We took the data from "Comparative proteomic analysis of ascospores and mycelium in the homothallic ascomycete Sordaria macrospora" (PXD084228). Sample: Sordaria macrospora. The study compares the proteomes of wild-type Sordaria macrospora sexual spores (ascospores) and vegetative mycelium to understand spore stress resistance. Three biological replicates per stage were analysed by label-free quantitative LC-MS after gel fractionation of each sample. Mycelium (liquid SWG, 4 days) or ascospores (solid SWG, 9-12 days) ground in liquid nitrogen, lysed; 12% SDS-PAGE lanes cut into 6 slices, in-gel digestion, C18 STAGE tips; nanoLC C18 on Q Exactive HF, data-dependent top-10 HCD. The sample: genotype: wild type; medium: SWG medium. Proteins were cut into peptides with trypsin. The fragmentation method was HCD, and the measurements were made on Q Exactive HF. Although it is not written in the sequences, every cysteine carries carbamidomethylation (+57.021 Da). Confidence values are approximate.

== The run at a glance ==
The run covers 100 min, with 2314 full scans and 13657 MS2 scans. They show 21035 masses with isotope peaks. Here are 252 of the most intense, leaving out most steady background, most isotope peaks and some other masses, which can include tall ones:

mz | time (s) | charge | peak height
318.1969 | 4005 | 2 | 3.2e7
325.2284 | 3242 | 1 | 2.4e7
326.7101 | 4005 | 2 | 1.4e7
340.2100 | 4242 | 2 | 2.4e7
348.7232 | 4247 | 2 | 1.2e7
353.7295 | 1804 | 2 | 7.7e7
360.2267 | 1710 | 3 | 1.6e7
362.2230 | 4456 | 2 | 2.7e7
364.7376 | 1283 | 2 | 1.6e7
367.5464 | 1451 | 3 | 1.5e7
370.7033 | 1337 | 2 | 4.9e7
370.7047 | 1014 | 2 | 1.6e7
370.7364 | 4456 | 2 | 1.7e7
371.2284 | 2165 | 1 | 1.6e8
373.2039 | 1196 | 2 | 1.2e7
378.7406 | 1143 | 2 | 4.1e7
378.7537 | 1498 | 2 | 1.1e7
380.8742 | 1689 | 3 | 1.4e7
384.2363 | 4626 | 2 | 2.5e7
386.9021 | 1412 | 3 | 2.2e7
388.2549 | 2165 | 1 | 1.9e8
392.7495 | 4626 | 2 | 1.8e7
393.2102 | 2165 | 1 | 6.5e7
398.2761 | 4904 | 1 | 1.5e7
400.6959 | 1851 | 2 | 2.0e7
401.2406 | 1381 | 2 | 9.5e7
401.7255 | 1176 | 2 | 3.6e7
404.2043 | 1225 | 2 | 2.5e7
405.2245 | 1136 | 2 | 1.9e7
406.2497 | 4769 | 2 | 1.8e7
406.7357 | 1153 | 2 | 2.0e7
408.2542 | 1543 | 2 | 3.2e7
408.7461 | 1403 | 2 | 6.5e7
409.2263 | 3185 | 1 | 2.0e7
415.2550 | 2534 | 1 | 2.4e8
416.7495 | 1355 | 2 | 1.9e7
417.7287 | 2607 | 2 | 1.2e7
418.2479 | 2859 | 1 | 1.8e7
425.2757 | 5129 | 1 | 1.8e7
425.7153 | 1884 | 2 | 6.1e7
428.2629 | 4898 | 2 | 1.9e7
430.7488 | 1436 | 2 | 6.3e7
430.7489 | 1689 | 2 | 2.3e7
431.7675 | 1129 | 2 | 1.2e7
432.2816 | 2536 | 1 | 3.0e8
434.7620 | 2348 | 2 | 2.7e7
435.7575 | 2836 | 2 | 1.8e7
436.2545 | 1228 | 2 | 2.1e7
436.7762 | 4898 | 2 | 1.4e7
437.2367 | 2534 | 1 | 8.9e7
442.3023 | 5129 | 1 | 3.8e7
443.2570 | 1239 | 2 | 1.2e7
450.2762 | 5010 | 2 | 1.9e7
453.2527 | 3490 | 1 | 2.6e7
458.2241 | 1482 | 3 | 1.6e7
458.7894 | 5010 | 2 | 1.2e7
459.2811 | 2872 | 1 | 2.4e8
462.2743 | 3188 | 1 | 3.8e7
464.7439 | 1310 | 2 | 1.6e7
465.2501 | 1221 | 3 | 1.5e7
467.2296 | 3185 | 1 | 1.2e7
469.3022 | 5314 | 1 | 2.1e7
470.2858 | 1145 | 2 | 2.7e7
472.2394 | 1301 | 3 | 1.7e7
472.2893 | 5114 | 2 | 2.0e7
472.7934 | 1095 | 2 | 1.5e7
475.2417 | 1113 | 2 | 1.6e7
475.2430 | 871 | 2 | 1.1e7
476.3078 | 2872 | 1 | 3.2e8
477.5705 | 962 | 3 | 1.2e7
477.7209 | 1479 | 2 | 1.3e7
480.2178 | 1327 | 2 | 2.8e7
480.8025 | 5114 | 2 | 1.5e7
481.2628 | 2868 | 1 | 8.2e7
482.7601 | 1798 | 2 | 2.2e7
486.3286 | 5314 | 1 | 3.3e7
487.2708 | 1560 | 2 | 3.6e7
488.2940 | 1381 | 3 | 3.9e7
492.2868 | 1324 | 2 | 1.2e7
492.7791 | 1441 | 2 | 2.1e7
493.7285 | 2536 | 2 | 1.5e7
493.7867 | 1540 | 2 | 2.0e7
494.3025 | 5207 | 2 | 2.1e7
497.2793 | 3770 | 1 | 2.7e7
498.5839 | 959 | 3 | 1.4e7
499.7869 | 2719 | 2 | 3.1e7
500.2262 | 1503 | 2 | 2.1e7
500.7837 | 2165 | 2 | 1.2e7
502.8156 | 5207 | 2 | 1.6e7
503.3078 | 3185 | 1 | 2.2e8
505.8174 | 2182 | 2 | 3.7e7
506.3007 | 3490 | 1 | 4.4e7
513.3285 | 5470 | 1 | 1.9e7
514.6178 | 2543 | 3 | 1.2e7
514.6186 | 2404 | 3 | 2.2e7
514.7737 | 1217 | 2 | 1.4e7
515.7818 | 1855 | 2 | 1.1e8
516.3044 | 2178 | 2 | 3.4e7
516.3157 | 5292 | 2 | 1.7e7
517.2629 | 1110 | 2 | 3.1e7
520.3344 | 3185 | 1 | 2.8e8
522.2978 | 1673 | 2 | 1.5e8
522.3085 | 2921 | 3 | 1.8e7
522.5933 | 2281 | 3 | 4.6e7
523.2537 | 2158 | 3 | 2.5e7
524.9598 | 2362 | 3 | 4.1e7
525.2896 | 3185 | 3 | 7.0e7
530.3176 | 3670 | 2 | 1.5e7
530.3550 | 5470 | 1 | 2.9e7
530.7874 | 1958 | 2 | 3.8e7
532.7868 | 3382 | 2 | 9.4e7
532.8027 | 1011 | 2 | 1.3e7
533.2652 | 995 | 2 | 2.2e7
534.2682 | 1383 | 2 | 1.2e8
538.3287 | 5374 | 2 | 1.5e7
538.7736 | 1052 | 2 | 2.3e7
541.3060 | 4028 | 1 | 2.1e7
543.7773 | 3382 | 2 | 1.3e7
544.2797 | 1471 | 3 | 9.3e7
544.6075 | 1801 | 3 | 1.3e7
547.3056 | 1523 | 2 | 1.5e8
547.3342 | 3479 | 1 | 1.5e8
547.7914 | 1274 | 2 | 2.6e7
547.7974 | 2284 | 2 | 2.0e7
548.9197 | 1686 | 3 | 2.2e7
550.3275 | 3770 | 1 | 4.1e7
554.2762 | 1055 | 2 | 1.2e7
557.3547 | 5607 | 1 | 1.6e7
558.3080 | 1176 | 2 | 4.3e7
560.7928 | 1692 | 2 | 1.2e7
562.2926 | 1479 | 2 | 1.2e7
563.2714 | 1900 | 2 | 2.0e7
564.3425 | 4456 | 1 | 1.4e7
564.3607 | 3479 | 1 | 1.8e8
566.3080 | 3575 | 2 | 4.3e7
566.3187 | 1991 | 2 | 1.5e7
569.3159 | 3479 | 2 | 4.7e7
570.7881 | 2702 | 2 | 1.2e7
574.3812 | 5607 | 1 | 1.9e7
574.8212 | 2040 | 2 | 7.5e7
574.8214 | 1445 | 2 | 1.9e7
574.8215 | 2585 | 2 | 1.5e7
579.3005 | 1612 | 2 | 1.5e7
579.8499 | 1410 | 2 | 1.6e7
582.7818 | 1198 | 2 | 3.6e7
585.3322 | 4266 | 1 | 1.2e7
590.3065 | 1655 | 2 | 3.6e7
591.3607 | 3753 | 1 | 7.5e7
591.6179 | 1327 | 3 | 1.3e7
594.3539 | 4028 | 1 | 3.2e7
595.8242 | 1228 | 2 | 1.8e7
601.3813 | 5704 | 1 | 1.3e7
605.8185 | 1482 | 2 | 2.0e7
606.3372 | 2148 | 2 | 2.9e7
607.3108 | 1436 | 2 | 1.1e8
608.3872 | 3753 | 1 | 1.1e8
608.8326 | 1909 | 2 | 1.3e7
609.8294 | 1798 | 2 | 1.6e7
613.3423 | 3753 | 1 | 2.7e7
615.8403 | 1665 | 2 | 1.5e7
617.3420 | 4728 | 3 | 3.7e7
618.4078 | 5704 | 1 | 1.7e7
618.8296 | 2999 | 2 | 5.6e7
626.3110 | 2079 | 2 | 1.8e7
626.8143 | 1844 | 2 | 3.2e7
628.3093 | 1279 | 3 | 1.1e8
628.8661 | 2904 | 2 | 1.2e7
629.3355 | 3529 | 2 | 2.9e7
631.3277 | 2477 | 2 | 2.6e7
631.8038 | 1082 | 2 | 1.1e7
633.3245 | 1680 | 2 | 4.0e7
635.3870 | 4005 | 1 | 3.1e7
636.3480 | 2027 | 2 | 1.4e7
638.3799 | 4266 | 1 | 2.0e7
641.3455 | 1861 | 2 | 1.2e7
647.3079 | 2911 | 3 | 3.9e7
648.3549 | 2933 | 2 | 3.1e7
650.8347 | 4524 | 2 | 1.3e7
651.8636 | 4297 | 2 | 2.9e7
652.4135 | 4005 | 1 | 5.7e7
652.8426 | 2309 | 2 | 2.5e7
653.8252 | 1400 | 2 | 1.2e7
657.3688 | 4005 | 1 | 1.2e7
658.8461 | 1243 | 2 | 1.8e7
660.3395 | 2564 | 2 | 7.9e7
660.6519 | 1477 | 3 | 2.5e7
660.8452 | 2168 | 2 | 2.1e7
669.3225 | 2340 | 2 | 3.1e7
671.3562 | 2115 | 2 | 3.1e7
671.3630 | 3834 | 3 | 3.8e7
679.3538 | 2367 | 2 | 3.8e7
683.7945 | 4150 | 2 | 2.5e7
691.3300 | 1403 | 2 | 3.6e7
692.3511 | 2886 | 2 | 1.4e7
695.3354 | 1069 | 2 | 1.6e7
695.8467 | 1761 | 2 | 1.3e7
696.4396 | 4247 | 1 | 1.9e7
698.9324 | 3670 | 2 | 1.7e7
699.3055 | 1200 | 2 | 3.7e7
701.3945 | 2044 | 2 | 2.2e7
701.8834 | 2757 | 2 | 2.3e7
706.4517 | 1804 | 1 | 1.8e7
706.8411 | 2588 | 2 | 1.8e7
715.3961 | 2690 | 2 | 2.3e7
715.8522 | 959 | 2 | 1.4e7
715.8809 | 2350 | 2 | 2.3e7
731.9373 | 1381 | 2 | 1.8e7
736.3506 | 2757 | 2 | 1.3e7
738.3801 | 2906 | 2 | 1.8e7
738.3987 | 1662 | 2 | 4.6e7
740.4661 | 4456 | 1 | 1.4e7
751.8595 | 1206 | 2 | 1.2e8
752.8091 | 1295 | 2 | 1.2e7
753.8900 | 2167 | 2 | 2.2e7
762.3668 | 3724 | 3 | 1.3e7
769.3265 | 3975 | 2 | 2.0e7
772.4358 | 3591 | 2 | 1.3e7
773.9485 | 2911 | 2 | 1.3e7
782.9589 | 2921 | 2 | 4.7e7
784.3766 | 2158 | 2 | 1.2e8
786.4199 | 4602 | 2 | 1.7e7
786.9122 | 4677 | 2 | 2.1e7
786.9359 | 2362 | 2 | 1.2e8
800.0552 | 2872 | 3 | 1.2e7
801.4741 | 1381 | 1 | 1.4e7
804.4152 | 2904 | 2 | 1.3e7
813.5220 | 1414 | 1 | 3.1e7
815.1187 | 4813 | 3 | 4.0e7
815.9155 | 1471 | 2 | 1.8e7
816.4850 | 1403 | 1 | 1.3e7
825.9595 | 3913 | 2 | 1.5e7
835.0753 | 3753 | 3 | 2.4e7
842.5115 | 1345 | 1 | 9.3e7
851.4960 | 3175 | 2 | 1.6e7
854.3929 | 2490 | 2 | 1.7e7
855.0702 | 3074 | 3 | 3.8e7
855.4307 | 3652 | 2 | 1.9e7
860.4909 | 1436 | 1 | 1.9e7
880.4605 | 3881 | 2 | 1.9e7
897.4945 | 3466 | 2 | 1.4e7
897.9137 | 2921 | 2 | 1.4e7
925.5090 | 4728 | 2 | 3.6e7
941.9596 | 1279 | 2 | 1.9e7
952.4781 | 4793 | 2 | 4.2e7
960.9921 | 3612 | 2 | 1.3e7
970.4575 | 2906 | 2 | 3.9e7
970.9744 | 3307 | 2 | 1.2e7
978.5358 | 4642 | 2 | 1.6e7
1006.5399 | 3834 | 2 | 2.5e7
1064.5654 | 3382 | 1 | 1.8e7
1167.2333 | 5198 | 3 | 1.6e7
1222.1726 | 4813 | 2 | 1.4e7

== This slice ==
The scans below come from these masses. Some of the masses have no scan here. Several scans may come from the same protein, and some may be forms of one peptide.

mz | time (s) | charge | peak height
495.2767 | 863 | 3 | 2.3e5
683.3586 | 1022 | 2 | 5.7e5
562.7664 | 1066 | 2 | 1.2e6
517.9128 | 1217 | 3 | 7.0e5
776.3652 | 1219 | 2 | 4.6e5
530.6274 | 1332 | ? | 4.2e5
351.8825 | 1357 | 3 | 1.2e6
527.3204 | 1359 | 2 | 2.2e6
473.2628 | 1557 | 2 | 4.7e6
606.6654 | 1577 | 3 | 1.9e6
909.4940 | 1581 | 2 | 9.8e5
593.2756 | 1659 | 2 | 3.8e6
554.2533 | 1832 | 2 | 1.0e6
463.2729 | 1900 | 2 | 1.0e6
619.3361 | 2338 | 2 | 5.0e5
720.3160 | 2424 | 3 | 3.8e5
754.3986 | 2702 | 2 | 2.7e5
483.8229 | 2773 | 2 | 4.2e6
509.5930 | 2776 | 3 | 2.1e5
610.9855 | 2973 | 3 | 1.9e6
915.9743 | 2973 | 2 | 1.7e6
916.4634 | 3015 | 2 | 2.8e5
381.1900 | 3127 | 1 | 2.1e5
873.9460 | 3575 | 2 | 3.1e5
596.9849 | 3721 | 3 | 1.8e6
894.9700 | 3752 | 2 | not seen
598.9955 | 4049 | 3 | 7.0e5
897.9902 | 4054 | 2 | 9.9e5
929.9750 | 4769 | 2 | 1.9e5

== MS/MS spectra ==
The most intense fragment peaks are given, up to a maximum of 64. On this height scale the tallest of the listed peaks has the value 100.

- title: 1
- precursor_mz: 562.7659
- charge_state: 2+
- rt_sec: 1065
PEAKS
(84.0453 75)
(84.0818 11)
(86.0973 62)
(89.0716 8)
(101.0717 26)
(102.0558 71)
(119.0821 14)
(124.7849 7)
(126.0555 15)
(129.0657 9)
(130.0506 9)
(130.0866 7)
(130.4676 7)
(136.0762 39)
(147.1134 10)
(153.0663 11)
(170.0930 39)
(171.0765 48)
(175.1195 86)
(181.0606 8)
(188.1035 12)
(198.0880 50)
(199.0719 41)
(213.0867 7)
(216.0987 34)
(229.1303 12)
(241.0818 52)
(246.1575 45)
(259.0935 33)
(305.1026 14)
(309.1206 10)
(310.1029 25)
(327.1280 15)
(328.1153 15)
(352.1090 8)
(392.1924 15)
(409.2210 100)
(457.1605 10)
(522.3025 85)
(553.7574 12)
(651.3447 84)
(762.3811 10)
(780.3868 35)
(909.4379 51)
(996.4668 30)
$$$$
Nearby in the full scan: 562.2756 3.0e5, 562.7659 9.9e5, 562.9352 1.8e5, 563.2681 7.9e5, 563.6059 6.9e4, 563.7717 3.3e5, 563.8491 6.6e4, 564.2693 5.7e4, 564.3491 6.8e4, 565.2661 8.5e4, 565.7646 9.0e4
Fragment matches: 175.1195 is y1 +R, 246.1575 is y2 +A, 409.2210 is y3 +Y, 522.3025 is y4 +L, 651.3447 is y5 +E, 780.3868 is y6 +E, 909.4379 is y7 +E, 996.4668 is y8 +S, 216.0987 is b2 +QS, 229.1303 is y2-NH3, 392.1924 is y3-NH3, 762.3811 is y6-H2O, 198.0880 is b2-H2O, 199.0719 is b2-NH3, 327.1280 is b3-H2O, 328.1153 is b3-NH3, 457.1605 is b4-NH3, 101.0717 is a1, 188.1035 is a2, 553.7574 is p-H2O++, 241.0818 is internal EE-H2O, 259.0935 is internal EE, 84.0453 is imm E-H2O, 86.0973 is imm L/I, 102.0558 is imm E, 136.0762 is imm Y
First choice: QSEEELYAR, 99%

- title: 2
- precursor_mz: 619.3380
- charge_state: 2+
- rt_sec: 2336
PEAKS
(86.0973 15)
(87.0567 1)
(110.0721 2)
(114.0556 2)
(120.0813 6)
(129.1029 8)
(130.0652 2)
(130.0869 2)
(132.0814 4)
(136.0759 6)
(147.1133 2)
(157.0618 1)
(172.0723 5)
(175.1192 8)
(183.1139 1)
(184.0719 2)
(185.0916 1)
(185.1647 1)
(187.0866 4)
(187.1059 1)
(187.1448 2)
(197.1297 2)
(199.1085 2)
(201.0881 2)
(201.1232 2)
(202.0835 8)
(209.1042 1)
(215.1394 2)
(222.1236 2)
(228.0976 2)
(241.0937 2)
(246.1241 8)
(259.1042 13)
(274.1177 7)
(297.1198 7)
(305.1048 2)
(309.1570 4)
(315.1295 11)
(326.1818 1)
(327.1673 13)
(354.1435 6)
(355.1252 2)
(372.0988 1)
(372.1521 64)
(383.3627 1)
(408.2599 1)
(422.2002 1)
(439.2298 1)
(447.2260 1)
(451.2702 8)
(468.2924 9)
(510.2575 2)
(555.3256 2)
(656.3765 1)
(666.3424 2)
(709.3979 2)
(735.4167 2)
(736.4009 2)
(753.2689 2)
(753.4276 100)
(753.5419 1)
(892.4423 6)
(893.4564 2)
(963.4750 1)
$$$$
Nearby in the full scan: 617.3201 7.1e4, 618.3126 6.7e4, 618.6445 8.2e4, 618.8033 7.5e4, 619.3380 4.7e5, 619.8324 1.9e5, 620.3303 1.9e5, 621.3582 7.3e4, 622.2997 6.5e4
Fragment matches: 175.1192 is y1 +R, 468.2924 is y4 +PPV, 555.3256 is y5 +S, 656.3765 is y6 +T, 753.4276 is y7 +P, 114.0556 is b1 +(+42.01)-A, 201.0881 is b2 +S, 315.1295 is b3 +N, 372.1521 is b4 +G, 451.2702 is y4-NH3, 735.4167 is y7-H2O, 736.4009 is y7-NH3, 297.1198 is b3-H2O, 354.1435 is b4-H2O, 355.1252 is b4-NH3, 172.0723 is internal NG, 184.0719 is internal SN-H2O, 185.0916 is internal SP, 197.1297 is internal PV, 199.1085 is internal PT, 202.0835 is internal SN, 241.0937 is internal SNG-H2O, 259.1042 is internal SNG, 86.0973 is imm L/I, 87.0567 is imm N
First choice: (+42.01)-ASNGIPTSPPVR, 90%
Further peaks fit a co-eluting peptide: SWAPEGVSFEK, charge 2, m/z 618.80; its peaks: 147.1133 is y1, 274.1177 is b2, 510.2575 is y4, 666.3424 is y6, 892.4423 is y8, 963.4750 is y9

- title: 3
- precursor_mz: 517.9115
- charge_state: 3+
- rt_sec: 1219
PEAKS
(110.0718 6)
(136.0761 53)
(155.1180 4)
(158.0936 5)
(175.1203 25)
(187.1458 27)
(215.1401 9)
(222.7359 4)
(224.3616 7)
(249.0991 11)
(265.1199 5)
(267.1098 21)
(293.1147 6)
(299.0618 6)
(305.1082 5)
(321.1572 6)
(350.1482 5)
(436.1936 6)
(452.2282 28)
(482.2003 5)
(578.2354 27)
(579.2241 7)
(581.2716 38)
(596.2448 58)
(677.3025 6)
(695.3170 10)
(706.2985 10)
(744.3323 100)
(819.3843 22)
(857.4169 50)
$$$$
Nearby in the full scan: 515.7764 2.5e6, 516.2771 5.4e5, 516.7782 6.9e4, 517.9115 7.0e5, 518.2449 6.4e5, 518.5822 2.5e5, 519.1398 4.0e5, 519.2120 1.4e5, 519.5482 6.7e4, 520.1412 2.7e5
Fragment matches: 175.1203 is y1 +R, 452.2282 is y3 +NY, 581.2716 is y4 +E, 744.3323 is y5 +Y, 857.4169 is y6 +L, 267.1098 is b2 +EH, 482.2003 is b4 +TN, 596.2448 is b5 +N, 695.3170 is b6 +V, 158.0936 is y1-NH3, 321.1572 is y2-NH3, 249.0991 is b2-H2O, 350.1482 is b3-H2O, 578.2354 is b5-H2O, 579.2241 is b5-NH3, 677.3025 is b6-H2O, 265.1199 is internal YE-CO, 293.1147 is internal YE, 110.0718 is imm H, 136.0761 is imm Y
First choice: EHTNNVLYENYR, 99%

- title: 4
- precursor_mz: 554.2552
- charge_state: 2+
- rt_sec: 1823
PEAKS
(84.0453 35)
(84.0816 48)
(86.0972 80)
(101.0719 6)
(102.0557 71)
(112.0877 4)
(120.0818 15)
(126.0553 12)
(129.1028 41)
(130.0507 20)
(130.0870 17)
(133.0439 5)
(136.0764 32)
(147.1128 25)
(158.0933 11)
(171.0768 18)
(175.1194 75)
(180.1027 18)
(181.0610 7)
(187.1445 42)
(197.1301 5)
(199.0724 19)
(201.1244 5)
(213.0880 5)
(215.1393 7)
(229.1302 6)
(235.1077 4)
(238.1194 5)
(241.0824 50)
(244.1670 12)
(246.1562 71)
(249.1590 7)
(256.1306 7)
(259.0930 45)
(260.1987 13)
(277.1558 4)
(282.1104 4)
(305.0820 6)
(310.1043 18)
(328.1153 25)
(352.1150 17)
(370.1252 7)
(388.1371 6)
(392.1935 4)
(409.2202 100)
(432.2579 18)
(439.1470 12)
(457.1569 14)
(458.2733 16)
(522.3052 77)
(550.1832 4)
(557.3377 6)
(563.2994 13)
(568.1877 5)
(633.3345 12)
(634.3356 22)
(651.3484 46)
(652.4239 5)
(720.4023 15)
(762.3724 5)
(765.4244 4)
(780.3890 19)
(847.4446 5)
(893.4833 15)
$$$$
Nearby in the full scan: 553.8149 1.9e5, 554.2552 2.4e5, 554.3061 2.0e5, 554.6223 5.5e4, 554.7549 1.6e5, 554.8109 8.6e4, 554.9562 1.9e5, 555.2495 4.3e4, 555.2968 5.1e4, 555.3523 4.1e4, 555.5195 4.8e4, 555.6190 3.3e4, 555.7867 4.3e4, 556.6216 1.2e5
Against scan 1, the neutral mass is about 17.02 Da lighter. Shared peaks include scan 1's y1, y2, y3, y4, y5 and y6. Moved by the same mass: that scan's b2 to 199.0724.
Fragment matches: 175.1194 is y1 +R, 246.1562 is y2 +A, 409.2202 is y3 +Y, 522.3052 is y4 +L, 651.3484 is y5 +E, 780.3890 is y6 +E, 199.0724 is b2 +(-17.03)-QS, 328.1153 is b3 +E, 457.1569 is b4 +E, 158.0933 is y1-NH3, 229.1302 is y2-NH3, 392.1935 is y3-NH3, 633.3345 is y5-H2O, 762.3724 is y6-H2O, 181.0610 is b2-H2O, 310.1043 is b3-H2O, 439.1470 is b4-H2O, 568.1877 is b5-H2O, 84.0453 is a1, 171.0768 is a2, 235.1077 is internal YA, 241.0824 is internal EE-H2O, 249.1590 is internal LY-CO, 259.0930 is internal EE, 277.1558 is internal LY, 370.1252 is internal EEE-H2O, 388.1371 is internal EEE, 86.0972 is imm L/I, 101.0719 is imm Q, 102.0557 is imm E, 112.0877 is imm R-NH3, 136.0764 is imm Y
First choice: (-17.03)-QSEEELYAR, 99%

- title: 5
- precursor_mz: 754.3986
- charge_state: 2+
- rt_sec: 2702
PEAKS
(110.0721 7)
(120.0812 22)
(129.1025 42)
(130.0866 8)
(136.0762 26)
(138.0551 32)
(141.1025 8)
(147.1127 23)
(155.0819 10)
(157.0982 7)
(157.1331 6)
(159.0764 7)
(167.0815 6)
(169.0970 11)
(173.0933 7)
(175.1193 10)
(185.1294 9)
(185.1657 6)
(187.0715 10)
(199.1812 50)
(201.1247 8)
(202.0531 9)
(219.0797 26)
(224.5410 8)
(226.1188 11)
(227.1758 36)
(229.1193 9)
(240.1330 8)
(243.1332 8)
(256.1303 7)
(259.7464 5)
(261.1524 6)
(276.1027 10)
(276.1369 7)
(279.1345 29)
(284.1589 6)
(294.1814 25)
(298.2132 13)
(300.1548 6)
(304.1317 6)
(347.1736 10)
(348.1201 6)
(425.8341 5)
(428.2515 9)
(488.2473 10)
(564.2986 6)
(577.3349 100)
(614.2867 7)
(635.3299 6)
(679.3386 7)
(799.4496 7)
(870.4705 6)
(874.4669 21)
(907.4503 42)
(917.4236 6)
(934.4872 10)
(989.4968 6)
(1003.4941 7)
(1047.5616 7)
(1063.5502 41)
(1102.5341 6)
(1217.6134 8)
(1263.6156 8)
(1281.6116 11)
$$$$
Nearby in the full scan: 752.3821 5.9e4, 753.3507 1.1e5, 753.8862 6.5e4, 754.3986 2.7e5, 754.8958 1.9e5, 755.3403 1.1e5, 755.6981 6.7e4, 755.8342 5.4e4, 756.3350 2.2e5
Fragment matches: 147.1127 is y1 +K, 294.1814 is y2 +F, 577.3349 is y5 +PSV, 907.4503 is y8 +SQD, 1063.5502 is y10 +GV, 1281.6116 is y12 +AM(+15.99), 227.1758 is b2 +LI, 298.2132 is b3 +A, 129.1025 is y1-H2O, 130.0866 is y1-NH3, 989.4968 is y9-NH3, 1217.6134 is y12-CH4SO, 1263.6156 is y12-H2O, 199.1812 is a2, 157.0982 is internal GV, 157.1331 is internal IA-CO, 185.1294 is internal IA, 219.0797 is internal AM(+15.99), 276.1027 is internal AM(+15.99)G, 284.1589 is internal PSV, 304.1317 is internal M(+15.99)GV, 120.0812 is imm F
First choice: LIAM(+15.99)GVSQDPSVFK, 99%

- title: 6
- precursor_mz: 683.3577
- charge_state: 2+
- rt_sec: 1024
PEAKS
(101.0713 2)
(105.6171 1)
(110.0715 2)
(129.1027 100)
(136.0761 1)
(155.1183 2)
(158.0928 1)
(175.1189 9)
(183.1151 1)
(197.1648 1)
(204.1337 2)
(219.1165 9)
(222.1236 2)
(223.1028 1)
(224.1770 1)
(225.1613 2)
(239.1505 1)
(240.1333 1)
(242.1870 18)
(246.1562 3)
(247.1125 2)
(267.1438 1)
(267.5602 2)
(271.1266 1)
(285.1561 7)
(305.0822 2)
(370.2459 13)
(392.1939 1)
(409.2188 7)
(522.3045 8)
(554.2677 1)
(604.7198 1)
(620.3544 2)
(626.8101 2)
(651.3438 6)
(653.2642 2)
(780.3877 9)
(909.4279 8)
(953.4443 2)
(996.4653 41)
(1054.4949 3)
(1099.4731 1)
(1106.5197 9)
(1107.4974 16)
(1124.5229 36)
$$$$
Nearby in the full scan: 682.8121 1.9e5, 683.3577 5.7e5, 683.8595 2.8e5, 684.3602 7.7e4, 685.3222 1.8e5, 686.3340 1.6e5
Against scan 1, this peptide measures about 241.18 Da heavier. The peaks in common include scan 1's y1, y2, y3, y4, y5, y6, y7 and y8.
Fragment matches: 175.1189 is y1 +R, 246.1562 is y2 +A, 409.2188 is y3 +Y, 522.3045 is y4 +L, 651.3438 is y5 +E, 780.3877 is y6 +E, 909.4279 is y7 +E, 996.4653 is y8 +S, 1124.5229 is y9 +Q, 626.8101 is y10++ +K, 242.1870 is b2 +LK, 370.2459 is b3 +Q, 158.0928 is y1-NH3, 392.1939 is y3-NH3, 1106.5197 is y9-H2O, 1107.4974 is y9-NH3, 224.1770 is b2-H2O, 225.1613 is b2-NH3, 101.0713 is imm Q, 136.0761 is imm Y
First choice: LKQSEEELYAR, 99%

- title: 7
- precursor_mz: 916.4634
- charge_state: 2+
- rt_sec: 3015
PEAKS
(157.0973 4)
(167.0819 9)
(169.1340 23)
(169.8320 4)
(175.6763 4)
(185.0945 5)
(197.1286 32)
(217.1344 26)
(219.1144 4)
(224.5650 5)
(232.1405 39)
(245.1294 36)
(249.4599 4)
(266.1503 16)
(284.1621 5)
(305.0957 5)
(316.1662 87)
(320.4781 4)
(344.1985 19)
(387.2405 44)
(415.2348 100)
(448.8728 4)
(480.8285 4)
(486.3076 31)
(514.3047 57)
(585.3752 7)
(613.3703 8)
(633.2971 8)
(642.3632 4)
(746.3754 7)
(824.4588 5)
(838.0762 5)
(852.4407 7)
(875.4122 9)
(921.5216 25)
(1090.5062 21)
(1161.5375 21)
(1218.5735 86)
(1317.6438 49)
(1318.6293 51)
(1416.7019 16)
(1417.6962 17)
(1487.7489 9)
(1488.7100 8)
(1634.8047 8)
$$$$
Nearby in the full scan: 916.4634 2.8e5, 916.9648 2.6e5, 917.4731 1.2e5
Fragment matches: 232.1405 is y2 +GR, 633.2971 is y6, 746.3754 is y7 +I, 875.4122 is y8 +E, 1090.5062 is y10 +TN, 1161.5375 is y11 +A, 1218.5735 is y12 +G, 1317.6438 is y13 +V, 1416.7019 is y14 +V, 1487.7489 is y15 +A, 1634.8047 is y16 +F, 197.1286 is b2 +VP, 344.1985 is b3 +F, 415.2348 is b4 +A, 514.3047 is b5 +V, 613.3703 is b6 +V, 824.4588 is b9-H2O, 169.1340 is a2, 387.2405 is a4, 486.3076 is a5, 585.3752 is a6, 157.0973 is internal VG, 217.1344 is internal PF-CO, 219.1144 is internal FA, 245.1294 is internal PF, 316.1662 is internal PFA, 1417.6962 is y14 iso1
First choice: VPFAVVGATNEITNADGR selected as M+1, 90%

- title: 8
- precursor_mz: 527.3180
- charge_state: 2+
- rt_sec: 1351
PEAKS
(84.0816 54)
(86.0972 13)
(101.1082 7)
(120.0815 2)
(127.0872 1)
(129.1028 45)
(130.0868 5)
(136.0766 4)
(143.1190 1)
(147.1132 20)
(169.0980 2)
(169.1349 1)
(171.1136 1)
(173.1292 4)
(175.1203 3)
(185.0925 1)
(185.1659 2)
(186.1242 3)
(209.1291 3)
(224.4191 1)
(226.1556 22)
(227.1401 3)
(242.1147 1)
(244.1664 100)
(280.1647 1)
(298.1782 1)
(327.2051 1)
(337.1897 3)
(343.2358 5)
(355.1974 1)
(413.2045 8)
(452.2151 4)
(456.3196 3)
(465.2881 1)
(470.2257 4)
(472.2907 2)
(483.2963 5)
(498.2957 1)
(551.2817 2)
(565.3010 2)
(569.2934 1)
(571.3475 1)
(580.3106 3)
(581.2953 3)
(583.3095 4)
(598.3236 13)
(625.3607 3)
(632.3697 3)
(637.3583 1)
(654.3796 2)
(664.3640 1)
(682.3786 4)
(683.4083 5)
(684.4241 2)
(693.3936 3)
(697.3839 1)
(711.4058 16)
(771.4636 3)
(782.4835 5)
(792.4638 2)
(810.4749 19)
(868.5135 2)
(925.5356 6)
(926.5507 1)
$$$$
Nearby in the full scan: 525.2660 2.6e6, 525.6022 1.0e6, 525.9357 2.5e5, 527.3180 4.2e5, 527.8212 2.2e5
Fragment matches: 147.1132 is y1 +K, 244.1664 is y2 +P, 343.2358 is y3 +V, 456.3196 is y4 +I, 571.3475 is y5 +D, 771.4636 is y7 +SL, 868.5135 is y8 +P, 925.5356 is y9 +G, 186.1242 is b2 +KG, 483.2963 is b5 +PSL, 598.3236 is b6 +D, 711.4058 is b7 +I, 810.4749 is b8 +V, 129.1028 is y1-H2O, 130.0868 is y1-NH3, 226.1556 is y2-H2O, 227.1401 is y2-NH3, 169.0980 is b2-NH3, 465.2881 is b5-H2O, 580.3106 is b6-H2O, 581.2953 is b6-NH3, 693.3936 is b7-H2O, 792.4638 is b8-H2O, 101.1082 is a1, 683.4083 is a7, 782.4835 is a8, 185.0925 is internal PS, 242.1147 is internal GPS, 280.1647 is internal PSL-H2O, 298.1782 is internal PSL, 355.1974 is internal GPSL, 413.2045 is internal PSLD, 625.3607 is internal PSLDIV, 84.0816 is imm K-NH3, 86.0972 is imm L/I
First choice: KGPSLDIVPK, 99%

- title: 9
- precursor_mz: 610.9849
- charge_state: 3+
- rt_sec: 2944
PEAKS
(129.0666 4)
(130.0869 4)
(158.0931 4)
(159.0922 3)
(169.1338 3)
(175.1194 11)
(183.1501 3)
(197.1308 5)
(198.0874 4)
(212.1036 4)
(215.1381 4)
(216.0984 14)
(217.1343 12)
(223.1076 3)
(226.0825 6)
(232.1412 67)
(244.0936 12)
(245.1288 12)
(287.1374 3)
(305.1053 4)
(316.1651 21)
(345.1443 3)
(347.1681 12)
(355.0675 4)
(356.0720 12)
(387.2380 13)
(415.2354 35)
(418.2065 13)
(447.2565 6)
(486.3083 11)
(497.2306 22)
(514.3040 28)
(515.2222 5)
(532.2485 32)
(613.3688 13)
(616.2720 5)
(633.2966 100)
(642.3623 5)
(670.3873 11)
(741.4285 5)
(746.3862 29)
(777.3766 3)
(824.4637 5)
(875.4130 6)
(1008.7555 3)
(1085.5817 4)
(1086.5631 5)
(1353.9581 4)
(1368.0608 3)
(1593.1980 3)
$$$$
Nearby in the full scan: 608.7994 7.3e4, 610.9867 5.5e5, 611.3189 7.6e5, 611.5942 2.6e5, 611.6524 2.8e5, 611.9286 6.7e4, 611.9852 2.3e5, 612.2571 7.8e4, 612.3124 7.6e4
Fragment matches: 175.1194 is y1 +R, 232.1412 is y2 +G, 347.1681 is y3 +D, 418.2065 is y4 +A, 532.2485 is y5 +N, 633.2966 is y6 +T, 746.3862 is y7 +I, 875.4130 is y8 +E, 197.1308 is b2 +VP, 415.2354 is b4 +FA, 514.3040 is b5 +V, 613.3688 is b6 +V, 670.3873 is b7 +G, 741.4285 is b8 +A, 158.0931 is y1-NH3, 515.2222 is y5-NH3, 616.2720 is y6-NH3, 824.4637 is b9-H2O, 169.1338 is a2, 387.2380 is a4, 486.3083 is a5, 129.0666 is internal GA, 198.0874 is internal TN-H2O, 215.1381 is internal IT, 216.0984 is internal TN, 217.1343 is internal PF-CO, 226.0825 is internal NE-H2O, 244.0936 is internal NE, 245.1288 is internal PF, 287.1374 is internal ATN, 316.1651 is internal PFA, 345.1443 is internal TNE
First choice: VPFAVVGATNEITNADGR, 99%

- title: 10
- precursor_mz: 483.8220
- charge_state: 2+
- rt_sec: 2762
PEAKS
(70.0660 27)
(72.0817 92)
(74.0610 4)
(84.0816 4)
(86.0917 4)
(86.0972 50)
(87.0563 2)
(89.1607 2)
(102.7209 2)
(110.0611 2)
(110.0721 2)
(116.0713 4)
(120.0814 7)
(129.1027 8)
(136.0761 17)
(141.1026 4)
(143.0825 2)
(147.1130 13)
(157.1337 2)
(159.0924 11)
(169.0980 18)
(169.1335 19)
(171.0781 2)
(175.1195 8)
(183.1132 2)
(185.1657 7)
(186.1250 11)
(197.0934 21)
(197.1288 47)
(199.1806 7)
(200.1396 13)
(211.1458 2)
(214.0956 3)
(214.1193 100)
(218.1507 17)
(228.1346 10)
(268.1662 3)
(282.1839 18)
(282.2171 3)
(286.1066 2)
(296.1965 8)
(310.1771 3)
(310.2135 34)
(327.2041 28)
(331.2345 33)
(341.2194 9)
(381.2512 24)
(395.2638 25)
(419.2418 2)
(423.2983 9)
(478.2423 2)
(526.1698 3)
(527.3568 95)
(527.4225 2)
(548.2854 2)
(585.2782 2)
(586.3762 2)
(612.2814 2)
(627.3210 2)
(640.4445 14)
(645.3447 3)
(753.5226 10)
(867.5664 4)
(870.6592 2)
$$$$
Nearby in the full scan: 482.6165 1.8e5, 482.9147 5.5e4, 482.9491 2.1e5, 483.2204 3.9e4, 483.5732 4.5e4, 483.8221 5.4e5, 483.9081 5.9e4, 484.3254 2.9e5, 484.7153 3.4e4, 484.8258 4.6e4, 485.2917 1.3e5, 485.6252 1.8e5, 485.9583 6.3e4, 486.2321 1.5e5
Fragment matches: 147.1130 is y1 +K, 218.1507 is y2 +A, 331.2345 is y3 +I, 527.3568 is y5 +PV, 640.4445 is y6 +I, 753.5226 is y7 +L, 867.5664 is y8 +N, 214.1193 is b2 +VN, 327.2041 is b3 +L, 129.1027 is y1-H2O, 200.1396 is y2-H2O, 197.0934 is b2-NH3, 310.1771 is b3-NH3, 186.1250 is a2, 169.1335 is internal PV-CO, 197.1288 is internal PV, 211.1458 is internal IP, 228.1346 is internal NL, 310.2135 is internal IPV, 341.2194 is internal NLI, 381.2512 is internal PVIA, 423.2983 is internal LIPV, 70.0660 is imm P, 72.0817 is imm V, 84.0816 is imm K-NH3, 86.0972 is imm L/I, 87.0563 is imm N
First choice: VNLIPVIAK, 99%

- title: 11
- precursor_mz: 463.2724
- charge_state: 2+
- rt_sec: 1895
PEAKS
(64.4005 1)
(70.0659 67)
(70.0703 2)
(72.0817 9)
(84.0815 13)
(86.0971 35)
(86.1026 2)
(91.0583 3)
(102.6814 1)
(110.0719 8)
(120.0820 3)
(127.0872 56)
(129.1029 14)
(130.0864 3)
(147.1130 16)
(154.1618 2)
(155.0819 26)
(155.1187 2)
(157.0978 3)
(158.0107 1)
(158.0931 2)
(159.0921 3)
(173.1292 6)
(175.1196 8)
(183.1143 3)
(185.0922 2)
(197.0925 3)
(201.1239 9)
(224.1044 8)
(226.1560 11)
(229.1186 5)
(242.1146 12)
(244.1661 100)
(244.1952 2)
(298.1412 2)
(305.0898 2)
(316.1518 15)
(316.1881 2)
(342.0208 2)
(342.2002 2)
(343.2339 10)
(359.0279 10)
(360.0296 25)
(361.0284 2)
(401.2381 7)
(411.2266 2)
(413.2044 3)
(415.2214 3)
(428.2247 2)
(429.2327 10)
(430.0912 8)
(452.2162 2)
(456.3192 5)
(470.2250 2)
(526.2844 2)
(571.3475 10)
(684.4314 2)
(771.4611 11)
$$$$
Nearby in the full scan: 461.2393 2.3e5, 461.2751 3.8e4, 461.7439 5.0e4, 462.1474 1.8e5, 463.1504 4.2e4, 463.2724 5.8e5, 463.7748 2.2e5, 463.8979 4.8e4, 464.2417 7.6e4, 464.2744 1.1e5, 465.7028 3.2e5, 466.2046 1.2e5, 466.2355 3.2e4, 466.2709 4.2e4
Against scan 8, the neutral mass is about 128.09 Da lighter. Recurring here: scan 8's y1, y2, y3, y4, y5 and y7. Moved by the same mass: scan 8's b6 to 470.2250 (b5 here).
Fragment matches: 147.1130 is y1 +K, 244.1661 is y2 +P, 343.2339 is y3 +V, 456.3192 is y4 +I, 571.3475 is y5 +D, 684.4314 is y6 +L, 771.4611 is y7 +S, 155.0819 is b2 +GP, 242.1146 is b3 +S, 470.2250 is b5 +LD, 129.1029 is y1-H2O, 130.0864 is y1-NH3, 226.1560 is y2-H2O, 224.1044 is b3-H2O, 452.2162 is b5-H2O, 127.0872 is a2, 157.0978 is internal PS-CO, 173.1292 is internal SL-CO, 183.1143 is internal SL-H2O, 185.0922 is internal PS, 201.1239 is internal SL, 229.1186 is internal LD, 298.1412 is internal SLD-H2O, 316.1518 is internal SLD, 342.2002 is internal LDI, 413.2044 is internal PSLD, 429.2327 is internal SLDI, 526.2844 is internal PSLDI, 70.0659 is imm P, 72.0817 is imm V, 84.0815 is imm K-NH3, 86.0971 is imm L/I
First choice: GPSLDIVPK, 99%

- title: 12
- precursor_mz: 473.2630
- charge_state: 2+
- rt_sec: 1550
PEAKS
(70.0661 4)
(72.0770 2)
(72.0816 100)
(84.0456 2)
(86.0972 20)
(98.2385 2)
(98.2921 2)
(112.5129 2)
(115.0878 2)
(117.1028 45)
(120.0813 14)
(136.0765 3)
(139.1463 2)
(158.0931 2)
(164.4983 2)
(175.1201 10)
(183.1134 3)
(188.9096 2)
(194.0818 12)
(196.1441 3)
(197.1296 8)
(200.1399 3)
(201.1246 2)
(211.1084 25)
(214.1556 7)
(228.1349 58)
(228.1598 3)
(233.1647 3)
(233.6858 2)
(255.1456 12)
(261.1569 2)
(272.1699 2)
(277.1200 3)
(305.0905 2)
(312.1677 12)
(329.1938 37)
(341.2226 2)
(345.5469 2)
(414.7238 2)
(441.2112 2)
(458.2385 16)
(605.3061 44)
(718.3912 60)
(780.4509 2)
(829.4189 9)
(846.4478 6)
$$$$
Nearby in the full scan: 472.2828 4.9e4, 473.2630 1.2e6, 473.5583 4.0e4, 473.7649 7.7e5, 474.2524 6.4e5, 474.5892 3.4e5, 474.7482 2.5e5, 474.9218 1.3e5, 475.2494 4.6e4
Fragment matches: 175.1201 is y1 +R, 272.1699 is y2 +P, 329.1938 is y3 +G, 458.2385 is y4 +E, 605.3061 is y5 +F, 718.3912 is y6 +I, 846.4478 is y7 +Q, 228.1349 is b2 +VQ, 341.2226 is b3 +I, 158.0931 is y1-NH3, 255.1456 is y2-NH3, 312.1677 is y3-NH3, 441.2112 is y4-NH3, 829.4189 is y7-NH3, 414.7238 is y7-H2O++, 211.1084 is b2-NH3, 200.1399 is a2, 277.1200 is internal FE, 70.0661 is imm P, 72.0816 is imm V, 84.0456 is imm E-H2O, 86.0972 is imm L/I, 120.0813 is imm F
First choice: VQIFEGPR, 99%

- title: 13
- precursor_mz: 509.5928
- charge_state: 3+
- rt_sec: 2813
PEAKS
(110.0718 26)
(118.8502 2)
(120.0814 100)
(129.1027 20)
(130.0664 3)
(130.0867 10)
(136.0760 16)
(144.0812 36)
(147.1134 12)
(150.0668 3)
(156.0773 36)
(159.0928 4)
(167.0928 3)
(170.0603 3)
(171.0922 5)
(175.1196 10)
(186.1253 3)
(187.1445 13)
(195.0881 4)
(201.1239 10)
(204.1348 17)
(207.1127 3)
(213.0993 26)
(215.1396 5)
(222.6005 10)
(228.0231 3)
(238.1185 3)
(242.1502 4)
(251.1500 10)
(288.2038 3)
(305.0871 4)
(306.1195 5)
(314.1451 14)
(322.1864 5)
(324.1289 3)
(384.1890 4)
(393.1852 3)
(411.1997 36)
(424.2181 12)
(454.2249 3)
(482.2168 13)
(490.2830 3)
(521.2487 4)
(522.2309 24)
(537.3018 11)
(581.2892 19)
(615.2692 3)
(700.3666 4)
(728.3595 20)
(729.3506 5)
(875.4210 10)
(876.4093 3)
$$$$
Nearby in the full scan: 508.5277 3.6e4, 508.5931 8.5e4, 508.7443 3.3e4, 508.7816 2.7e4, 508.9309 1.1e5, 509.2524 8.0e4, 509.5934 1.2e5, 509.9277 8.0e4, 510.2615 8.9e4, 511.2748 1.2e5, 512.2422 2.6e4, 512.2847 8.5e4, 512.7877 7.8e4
Fragment matches: 156.0773 is y1 +H, 213.0993 is y2 +G, 314.1451 is y3 +T, 411.1997 is y4 +P, 251.1500 is b2 +IH, 322.1864 is b3 +A, 482.2168 is b4 +C, 581.2892 is b5 +V, 728.3595 is b6 +F, 875.4210 is b7 +F, 195.0881 is y2-H2O, 393.1852 is y4-H2O, 521.2487 is y5-H2O, 522.2309 is y5-NH3, 454.2249 is a4, 242.1502 is internal IQ, 384.1890 is internal QPTG, 110.0718 is imm H, 120.0814 is imm F
First choice: IHACVFFIQPTGH, 99%

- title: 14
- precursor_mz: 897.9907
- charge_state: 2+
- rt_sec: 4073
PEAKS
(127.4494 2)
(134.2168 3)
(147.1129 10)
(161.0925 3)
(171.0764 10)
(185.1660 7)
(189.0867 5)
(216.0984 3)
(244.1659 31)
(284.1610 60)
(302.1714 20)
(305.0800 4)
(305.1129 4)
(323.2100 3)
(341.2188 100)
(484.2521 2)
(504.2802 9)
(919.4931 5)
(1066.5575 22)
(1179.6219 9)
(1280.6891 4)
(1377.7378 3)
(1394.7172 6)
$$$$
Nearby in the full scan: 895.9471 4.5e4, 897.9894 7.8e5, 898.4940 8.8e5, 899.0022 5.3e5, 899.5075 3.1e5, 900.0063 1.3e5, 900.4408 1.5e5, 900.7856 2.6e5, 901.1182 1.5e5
Fragment matches: 147.1129 is y1 +K, 244.1659 is y2 +P, 341.2188 is y3 +P, 504.2802 is y4 +Y, 919.4931 is y8, 1066.5575 is y9 +F, 1280.6891 is y11 +TL, 189.0867 is b2 +ST, 302.1714 is b3 +L, 323.2100 is y3-H2O, 171.0764 is b2-H2O, 284.1610 is b3-H2O, 161.0925 is a2, 216.0984 is internal NT
First choice: STLVNTLFNTSLYPPK, 99%

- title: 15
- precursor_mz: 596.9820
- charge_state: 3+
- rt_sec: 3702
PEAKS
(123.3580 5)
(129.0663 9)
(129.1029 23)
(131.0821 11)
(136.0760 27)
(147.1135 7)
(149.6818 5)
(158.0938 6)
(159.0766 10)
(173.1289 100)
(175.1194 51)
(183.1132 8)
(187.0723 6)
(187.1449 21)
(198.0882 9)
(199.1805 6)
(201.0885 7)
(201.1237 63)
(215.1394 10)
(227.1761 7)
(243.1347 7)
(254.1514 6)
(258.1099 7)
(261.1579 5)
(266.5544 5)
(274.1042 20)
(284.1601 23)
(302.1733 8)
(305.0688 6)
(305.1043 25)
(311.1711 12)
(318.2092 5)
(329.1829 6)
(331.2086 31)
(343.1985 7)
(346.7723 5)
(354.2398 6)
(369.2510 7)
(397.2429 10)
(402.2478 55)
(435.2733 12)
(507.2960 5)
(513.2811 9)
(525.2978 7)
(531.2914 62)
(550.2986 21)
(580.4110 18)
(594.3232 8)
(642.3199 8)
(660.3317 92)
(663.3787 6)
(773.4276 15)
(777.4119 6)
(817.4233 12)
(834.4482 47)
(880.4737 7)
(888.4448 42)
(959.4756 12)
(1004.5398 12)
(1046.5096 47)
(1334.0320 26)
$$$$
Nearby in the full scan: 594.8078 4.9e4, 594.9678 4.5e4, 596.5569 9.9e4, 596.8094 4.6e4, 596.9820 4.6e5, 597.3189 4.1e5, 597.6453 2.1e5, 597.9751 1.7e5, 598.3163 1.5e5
Fragment matches: 175.1194 is y1 +R, 331.2086 is y3 +GV, 402.2478 is y4 +A, 531.2914 is y5 +E, 660.3317 is y6 +E, 773.4276 is y7 +I, 888.4448 is y8 +D, 959.4756 is y9 +A, 1046.5096 is y10 +S, 201.1237 is b2 +TV, 302.1733 is b3 +T, 158.0938 is y1-NH3, 513.2811 is y5-H2O, 642.3199 is y6-H2O, 183.1132 is b2-H2O, 284.1601 is b3-H2O, 397.2429 is b4-H2O, 525.2978 is b5-H2O, 173.1289 is a2, 129.0663 is internal AG, 131.0821 is internal SA-CO, 159.0766 is internal SA, 187.0723 is internal AD, 187.1449 is internal TI-CO, 201.0885 is internal EA, 215.1394 is internal TI, 243.1347 is internal IE, 258.1099 is internal EAG, 274.1042 is internal SAD, 311.1711 is internal IQS-H2O, 329.1829 is internal IQS, 343.1985 is internal TIQ
First choice: TVTIQSISADIEEAGVR, 99%

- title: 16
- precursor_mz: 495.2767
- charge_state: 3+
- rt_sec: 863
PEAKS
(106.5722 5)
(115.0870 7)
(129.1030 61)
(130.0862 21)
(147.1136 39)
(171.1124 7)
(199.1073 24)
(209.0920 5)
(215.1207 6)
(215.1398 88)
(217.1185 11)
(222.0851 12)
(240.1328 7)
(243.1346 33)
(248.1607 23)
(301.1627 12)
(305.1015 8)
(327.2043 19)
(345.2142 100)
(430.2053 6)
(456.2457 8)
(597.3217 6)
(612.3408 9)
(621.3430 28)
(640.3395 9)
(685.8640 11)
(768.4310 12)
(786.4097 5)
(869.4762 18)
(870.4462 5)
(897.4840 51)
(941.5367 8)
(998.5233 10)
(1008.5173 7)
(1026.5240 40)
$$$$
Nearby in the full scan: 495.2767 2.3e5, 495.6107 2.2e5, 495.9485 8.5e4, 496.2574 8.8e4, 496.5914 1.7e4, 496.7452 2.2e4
Fragment matches: 147.1136 is y1 +K, 248.1607 is y2 +T, 345.2142 is y3 +P, 941.5367 is y8, 621.3430 is y11++ +SGR, 685.8640 is y12++ +E, 243.1346 is b2 +IE, 640.3395 is b6, 129.1030 is y1-H2O, 130.0862 is y1-NH3, 327.2043 is y3-H2O, 456.2457 is y4-H2O, 612.3408 is y11-H2O++, 215.1398 is a2, 171.1124 is internal PT-CO, 199.1073 is internal PT, 301.1627 is internal SGR, 430.2053 is internal ESGR, 597.3217 is internal PIEKE
First choice: IESGRPIEKEPTK, 99%

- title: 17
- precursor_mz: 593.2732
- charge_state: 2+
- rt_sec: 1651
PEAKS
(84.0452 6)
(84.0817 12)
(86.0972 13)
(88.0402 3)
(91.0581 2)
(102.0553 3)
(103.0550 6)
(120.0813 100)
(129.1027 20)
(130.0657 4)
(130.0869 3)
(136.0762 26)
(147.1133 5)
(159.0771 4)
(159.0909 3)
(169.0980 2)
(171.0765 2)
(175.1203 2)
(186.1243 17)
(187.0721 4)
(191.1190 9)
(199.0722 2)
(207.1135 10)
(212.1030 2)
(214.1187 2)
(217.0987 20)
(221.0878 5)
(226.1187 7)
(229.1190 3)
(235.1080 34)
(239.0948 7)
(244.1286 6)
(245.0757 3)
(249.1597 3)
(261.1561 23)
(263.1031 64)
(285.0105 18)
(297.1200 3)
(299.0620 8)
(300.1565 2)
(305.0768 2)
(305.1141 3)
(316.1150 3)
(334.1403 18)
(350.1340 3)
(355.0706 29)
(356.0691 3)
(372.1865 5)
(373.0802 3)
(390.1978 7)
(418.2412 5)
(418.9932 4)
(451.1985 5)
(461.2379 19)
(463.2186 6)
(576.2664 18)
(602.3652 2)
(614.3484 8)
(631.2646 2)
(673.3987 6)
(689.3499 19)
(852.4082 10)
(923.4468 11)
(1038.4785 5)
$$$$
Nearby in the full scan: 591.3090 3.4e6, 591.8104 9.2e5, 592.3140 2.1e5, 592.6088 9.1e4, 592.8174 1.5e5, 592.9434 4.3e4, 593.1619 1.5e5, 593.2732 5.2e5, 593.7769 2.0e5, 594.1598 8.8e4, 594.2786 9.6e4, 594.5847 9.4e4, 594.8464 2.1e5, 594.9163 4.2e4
Fragment matches: 147.1133 is y1 +K, 261.1561 is y2 +N, 390.1978 is y3 +E, 461.2379 is y4 +A, 576.2664 is y5 +D, 689.3499 is y6 +L, 852.4082 is y7 +Y, 923.4468 is y8 +A, 1038.4785 is y9 +D, 263.1031 is b2 +FD, 334.1403 is b3 +A, 129.1027 is y1-H2O, 130.0869 is y1-NH3, 244.1286 is y2-NH3, 372.1865 is y3-H2O, 235.1080 is a2, 159.0771 is internal DA-CO, 187.0721 is internal DA, 229.1190 is internal LD, 300.1565 is internal LDA, 316.1150 is internal DAE, 350.1340 is internal DAY, 463.2186 is internal DAYL, 84.0452 is imm E-H2O, 84.0817 is imm K-NH3, 86.0972 is imm L/I, 88.0402 is imm D, 102.0553 is imm E, 120.0813 is imm F, 136.0762 is imm Y
First choice: FDAYLDAENK, 99%

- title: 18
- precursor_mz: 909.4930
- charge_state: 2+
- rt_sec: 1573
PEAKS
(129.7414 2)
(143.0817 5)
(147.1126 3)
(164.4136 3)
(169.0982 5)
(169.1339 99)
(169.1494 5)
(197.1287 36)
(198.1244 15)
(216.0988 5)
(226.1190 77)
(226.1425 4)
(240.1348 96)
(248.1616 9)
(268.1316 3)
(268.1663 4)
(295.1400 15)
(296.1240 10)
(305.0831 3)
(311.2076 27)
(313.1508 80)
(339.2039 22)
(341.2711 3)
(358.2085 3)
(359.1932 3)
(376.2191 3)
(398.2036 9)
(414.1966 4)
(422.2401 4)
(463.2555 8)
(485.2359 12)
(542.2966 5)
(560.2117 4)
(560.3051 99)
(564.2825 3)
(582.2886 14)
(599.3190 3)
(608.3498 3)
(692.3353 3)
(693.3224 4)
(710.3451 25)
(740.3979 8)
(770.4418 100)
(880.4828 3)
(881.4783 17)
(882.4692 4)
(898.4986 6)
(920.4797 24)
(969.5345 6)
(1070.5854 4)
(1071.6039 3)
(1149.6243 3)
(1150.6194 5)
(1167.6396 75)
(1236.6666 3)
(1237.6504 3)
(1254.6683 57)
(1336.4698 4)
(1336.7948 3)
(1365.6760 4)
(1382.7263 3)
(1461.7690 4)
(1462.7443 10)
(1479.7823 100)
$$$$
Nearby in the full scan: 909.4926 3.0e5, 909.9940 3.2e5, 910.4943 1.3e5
Fragment matches: 147.1126 is y1 +K, 248.1616 is y2 +T, 376.2191 is y3 +Q, 463.2555 is y4 +S, 560.3051 is y5 +P, 770.4418 is y7 +PL, 898.4986 is y8 +Q, 969.5345 is y9 +A, 1070.5854 is y10 +T, 1167.6396 is y11 +P, 1254.6683 is y12 +S, 1382.7263 is y13 +Q, 1479.7823 is y14 +P, 740.3979 is y14++, 143.0817 is b2 +AA, 240.1348 is b3 +P, 339.2039 is b4 +V, 920.4797 is b10, 358.2085 is y3-H2O, 359.1932 is y3-NH3, 542.2966 is y5-H2O, 880.4828 is y8-H2O, 881.4783 is y8-NH3, 1149.6243 is y11-H2O, 1150.6194 is y11-NH3, 1236.6666 is y12-H2O, 1237.6504 is y12-NH3, 1461.7690 is y14-H2O, 1462.7443 is y14-NH3, 311.2076 is a4, 169.0982 is internal AP, 169.1339 is internal PV-CO, 197.1287 is internal PV, 198.1244 is internal PQ-CO, 216.0988 is internal QS, 226.1190 is internal PQ, 268.1663 is internal APV, 295.1400 is internal PQS-H2O, 313.1508 is internal PQS, 398.2036 is internal PTAQ, 414.1966 is internal QSPT, 422.2401 is internal PVPQ, 582.2886 is internal PQSPTA
First choice: AAPVPQSPTAQPLPSQTK, 99%

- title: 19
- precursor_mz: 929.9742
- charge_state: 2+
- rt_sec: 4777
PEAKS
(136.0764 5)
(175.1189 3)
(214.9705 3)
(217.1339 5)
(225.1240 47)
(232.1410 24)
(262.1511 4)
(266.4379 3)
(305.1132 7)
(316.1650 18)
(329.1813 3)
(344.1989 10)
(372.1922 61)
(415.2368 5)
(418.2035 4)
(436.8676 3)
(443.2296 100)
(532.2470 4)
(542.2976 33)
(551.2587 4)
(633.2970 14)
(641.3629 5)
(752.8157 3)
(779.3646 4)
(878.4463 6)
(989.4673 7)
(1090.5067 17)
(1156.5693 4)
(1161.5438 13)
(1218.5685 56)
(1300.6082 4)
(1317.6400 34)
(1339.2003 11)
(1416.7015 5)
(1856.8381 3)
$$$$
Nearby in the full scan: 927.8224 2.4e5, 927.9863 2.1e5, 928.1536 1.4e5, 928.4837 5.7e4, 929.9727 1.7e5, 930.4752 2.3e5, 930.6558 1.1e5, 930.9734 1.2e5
Against scan 9, this peptide measures about 28.00 Da heavier. The peaks in common include that scan's y1, y2, y4, y5 and y6. Moved by the same mass: scan 9's b4 to 443.2296, b5 to 542.2976, b6 to 641.3629.
Fragment matches: 175.1189 is y1 +R, 232.1410 is y2 +G, 418.2035 is y4 +AD, 532.2470 is y5 +N, 633.2970 is y6 +T, 989.4673 is y9 +NEI, 1090.5067 is y10 +T, 1161.5438 is y11 +A, 1218.5685 is y12 +G, 1317.6400 is y13 +V, 1416.7015 is y14 +V, 225.1240 is b2 +(+27.99)-VP, 372.1922 is b3 +F, 443.2296 is b4 +A, 542.2976 is b5 +V, 641.3629 is b6 +V, 1300.6082 is y13-NH3, 344.1989 is a3, 415.2368 is a4, 316.1650 is internal PFA, 329.1813 is internal ITN
First choice: (+27.99)-VPFAVVGATNEITNADGR, 90%

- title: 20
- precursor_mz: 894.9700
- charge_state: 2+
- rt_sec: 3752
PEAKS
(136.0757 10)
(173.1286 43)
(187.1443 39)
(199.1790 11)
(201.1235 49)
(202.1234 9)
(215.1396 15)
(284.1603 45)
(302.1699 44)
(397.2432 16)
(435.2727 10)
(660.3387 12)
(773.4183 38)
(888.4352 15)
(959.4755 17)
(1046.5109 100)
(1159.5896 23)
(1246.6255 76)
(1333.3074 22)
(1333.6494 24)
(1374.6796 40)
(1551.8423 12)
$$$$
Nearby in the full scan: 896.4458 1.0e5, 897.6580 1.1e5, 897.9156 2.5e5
Same neutral mass as scan 15, in a different charge state. Shared peaks include that scan's b2, b3, y6, y7, y8, y9 and y10.
Fragment matches: 660.3387 is y6, 773.4183 is y7 +I, 888.4352 is y8 +D, 959.4755 is y9 +A, 1046.5109 is y10 +S, 1159.5896 is y11 +I, 1246.6255 is y12 +S, 1374.6796 is y13 +Q, 201.1235 is b2 +TV, 302.1699 is b3 +T, 284.1603 is b3-H2O, 397.2432 is b4-H2O, 173.1286 is a2, 187.1443 is internal TI-CO, 215.1396 is internal TI
First choice: TVTIQSISADIEEAGVR, 99%

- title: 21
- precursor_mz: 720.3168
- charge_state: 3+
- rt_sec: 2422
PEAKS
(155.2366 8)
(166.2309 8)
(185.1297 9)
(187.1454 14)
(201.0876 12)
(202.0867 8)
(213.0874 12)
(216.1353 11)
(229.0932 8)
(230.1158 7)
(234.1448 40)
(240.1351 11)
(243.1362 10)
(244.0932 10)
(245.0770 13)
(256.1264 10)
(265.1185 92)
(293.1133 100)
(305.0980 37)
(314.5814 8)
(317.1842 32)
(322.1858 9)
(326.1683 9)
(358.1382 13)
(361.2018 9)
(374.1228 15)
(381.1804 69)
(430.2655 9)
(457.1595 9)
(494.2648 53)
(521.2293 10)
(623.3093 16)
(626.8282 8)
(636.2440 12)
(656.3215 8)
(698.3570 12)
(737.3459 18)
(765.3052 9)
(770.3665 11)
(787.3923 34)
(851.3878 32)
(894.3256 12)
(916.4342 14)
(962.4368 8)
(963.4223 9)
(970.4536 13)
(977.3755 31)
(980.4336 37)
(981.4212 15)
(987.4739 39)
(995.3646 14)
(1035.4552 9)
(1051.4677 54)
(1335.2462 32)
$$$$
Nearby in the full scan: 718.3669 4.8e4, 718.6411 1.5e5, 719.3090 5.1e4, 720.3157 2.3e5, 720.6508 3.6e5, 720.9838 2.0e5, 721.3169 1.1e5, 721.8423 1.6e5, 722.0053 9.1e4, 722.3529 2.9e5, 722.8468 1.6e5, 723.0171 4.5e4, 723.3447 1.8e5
Fragment matches: 234.1448 is y2 +SK, 381.1804 is y3 +M(+15.99), 494.2648 is y4 +I, 623.3093 is y5 +E, 737.3459 is y6 +N, 851.3878 is y7 +N, 980.4336 is y8 +E, 1051.4677 is y9 +A, 293.1133 is b2 +YE, 521.2293 is b4 +LD, 636.2440 is b5 +D, 765.3052 is b6 +E, 894.3256 is b7 +E, 995.3646 is b8 +T, 216.1353 is y2-H2O, 317.1842 is y3-CH4SO, 430.2655 is y4-CH4SO, 787.3923 is y7-CH4SO, 916.4342 is y8-CH4SO, 962.4368 is y8-H2O, 963.4223 is y8-NH3, 987.4739 is y9-CH4SO, 977.3755 is b8-H2O, 265.1185 is a2, 185.1297 is internal IA, 201.0876 is internal AE, 229.0932 is internal NN, 244.0932 is internal EN, 245.0770 is internal DE, 358.1382 is internal ENN
First choice: YELDDEETIAENNEIM(+15.99)SK, 99%

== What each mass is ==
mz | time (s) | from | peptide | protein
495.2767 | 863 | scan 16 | IESGRPIEKEPTK | Septin-type G domain-containing protein (A0A8S8ZRU6)
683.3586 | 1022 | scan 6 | LKQSEEELYAR | Septin-type G domain-containing protein (A0A8S8ZRU6)
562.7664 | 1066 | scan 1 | QSEEELYAR | Septin-type G domain-containing protein (A0A8S8ZRU6)
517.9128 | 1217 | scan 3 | EHTNNVLYENYR | Septin-type G domain-containing protein (A0A8S8ZRU6)
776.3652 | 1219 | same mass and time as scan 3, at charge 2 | EHTNNVLYENYR | Septin-type G domain-containing protein (A0A8S8ZRU6)
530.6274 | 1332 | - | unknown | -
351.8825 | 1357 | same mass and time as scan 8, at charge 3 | KGPSLDIVPK | Septin-type G domain-containing protein (A0A8S8ZRU6)
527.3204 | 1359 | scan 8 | KGPSLDIVPK | Septin-type G domain-containing protein (A0A8S8ZRU6)
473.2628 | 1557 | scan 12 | VQIFEGPR | Septin-type G domain-containing protein (A0A8S8ZRU6)
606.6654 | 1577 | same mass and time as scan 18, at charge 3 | AAPVPQSPTAQPLPSQTK | Septin-type G domain-containing protein (A0A8S8ZRU6)
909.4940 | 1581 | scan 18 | AAPVPQSPTAQPLPSQTK | Septin-type G domain-containing protein (A0A8S8ZRU6)
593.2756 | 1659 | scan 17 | FDAYLDAENK | Septin-type G domain-containing protein (A0A8S8ZRU6)
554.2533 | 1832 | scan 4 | (-17.03)-QSEEELYAR | Septin-type G domain-containing protein (A0A8S8ZRU6)
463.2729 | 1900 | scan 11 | GPSLDIVPK | Septin-type G domain-containing protein (A0A8S8ZRU6)
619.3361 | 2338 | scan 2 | (+42.01)-ASNGIPTSPPVR | Septin-type G domain-containing protein (A0A8S8ZRU6)
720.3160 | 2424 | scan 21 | YELDDEETIAENNEIM(+15.99)SK | Septin-type G domain-containing protein (A0A8S8ZRU6)
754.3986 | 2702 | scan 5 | LIAM(+15.99)GVSQDPSVFK | Septin-type G domain-containing protein (A0A8S8ZRU6)
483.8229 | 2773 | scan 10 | VNLIPVIAK | Septin-type G domain-containing protein (A0A8S8ZRU6)
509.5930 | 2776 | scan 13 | IHACVFFIQPTGH | Septin-type G domain-containing protein (A0A8S8ZRU6)
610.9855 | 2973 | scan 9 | VPFAVVGATNEITNADGR | Septin-type G domain-containing protein (A0A8S8ZRU6)
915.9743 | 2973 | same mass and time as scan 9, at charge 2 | VPFAVVGATNEITNADGR | Septin-type G domain-containing protein (A0A8S8ZRU6)
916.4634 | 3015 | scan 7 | VPFAVVGATNEITNADGR selected as M+1 | Septin-type G domain-containing protein (A0A8S8ZRU6)
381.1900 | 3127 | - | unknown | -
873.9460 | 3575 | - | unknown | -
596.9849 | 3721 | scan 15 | TVTIQSISADIEEAGVR | Septin-type G domain-containing protein (A0A8S8ZRU6)
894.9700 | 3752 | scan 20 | TVTIQSISADIEEAGVR | Septin-type G domain-containing protein (A0A8S8ZRU6)
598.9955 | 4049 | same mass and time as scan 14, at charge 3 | STLVNTLFNTSLYPPK | Septin-type G domain-containing protein (A0A8S8ZRU6)
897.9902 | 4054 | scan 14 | STLVNTLFNTSLYPPK | Septin-type G domain-containing protein (A0A8S8ZRU6)
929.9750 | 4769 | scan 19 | (+27.99)-VPFAVVGATNEITNADGR | Septin-type G domain-containing protein (A0A8S8ZRU6)

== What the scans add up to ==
- Scans 1, 2, 3, 4, 5, 6, 7, 8, 9, 10, 11, 12, 13, 14, 15, 16, 17, 18, 19, 20 and 21: 17 peptides of Septin-type G domain-containing protein (SMACR_00919, A0A8S8ZRU6). These scans cover residues 2-31, 97-112, 115-141, 173-182, 193-205, 222-230, 255-298, 337-348, 352-365, 406-416 and 438-450 of its 457 residues.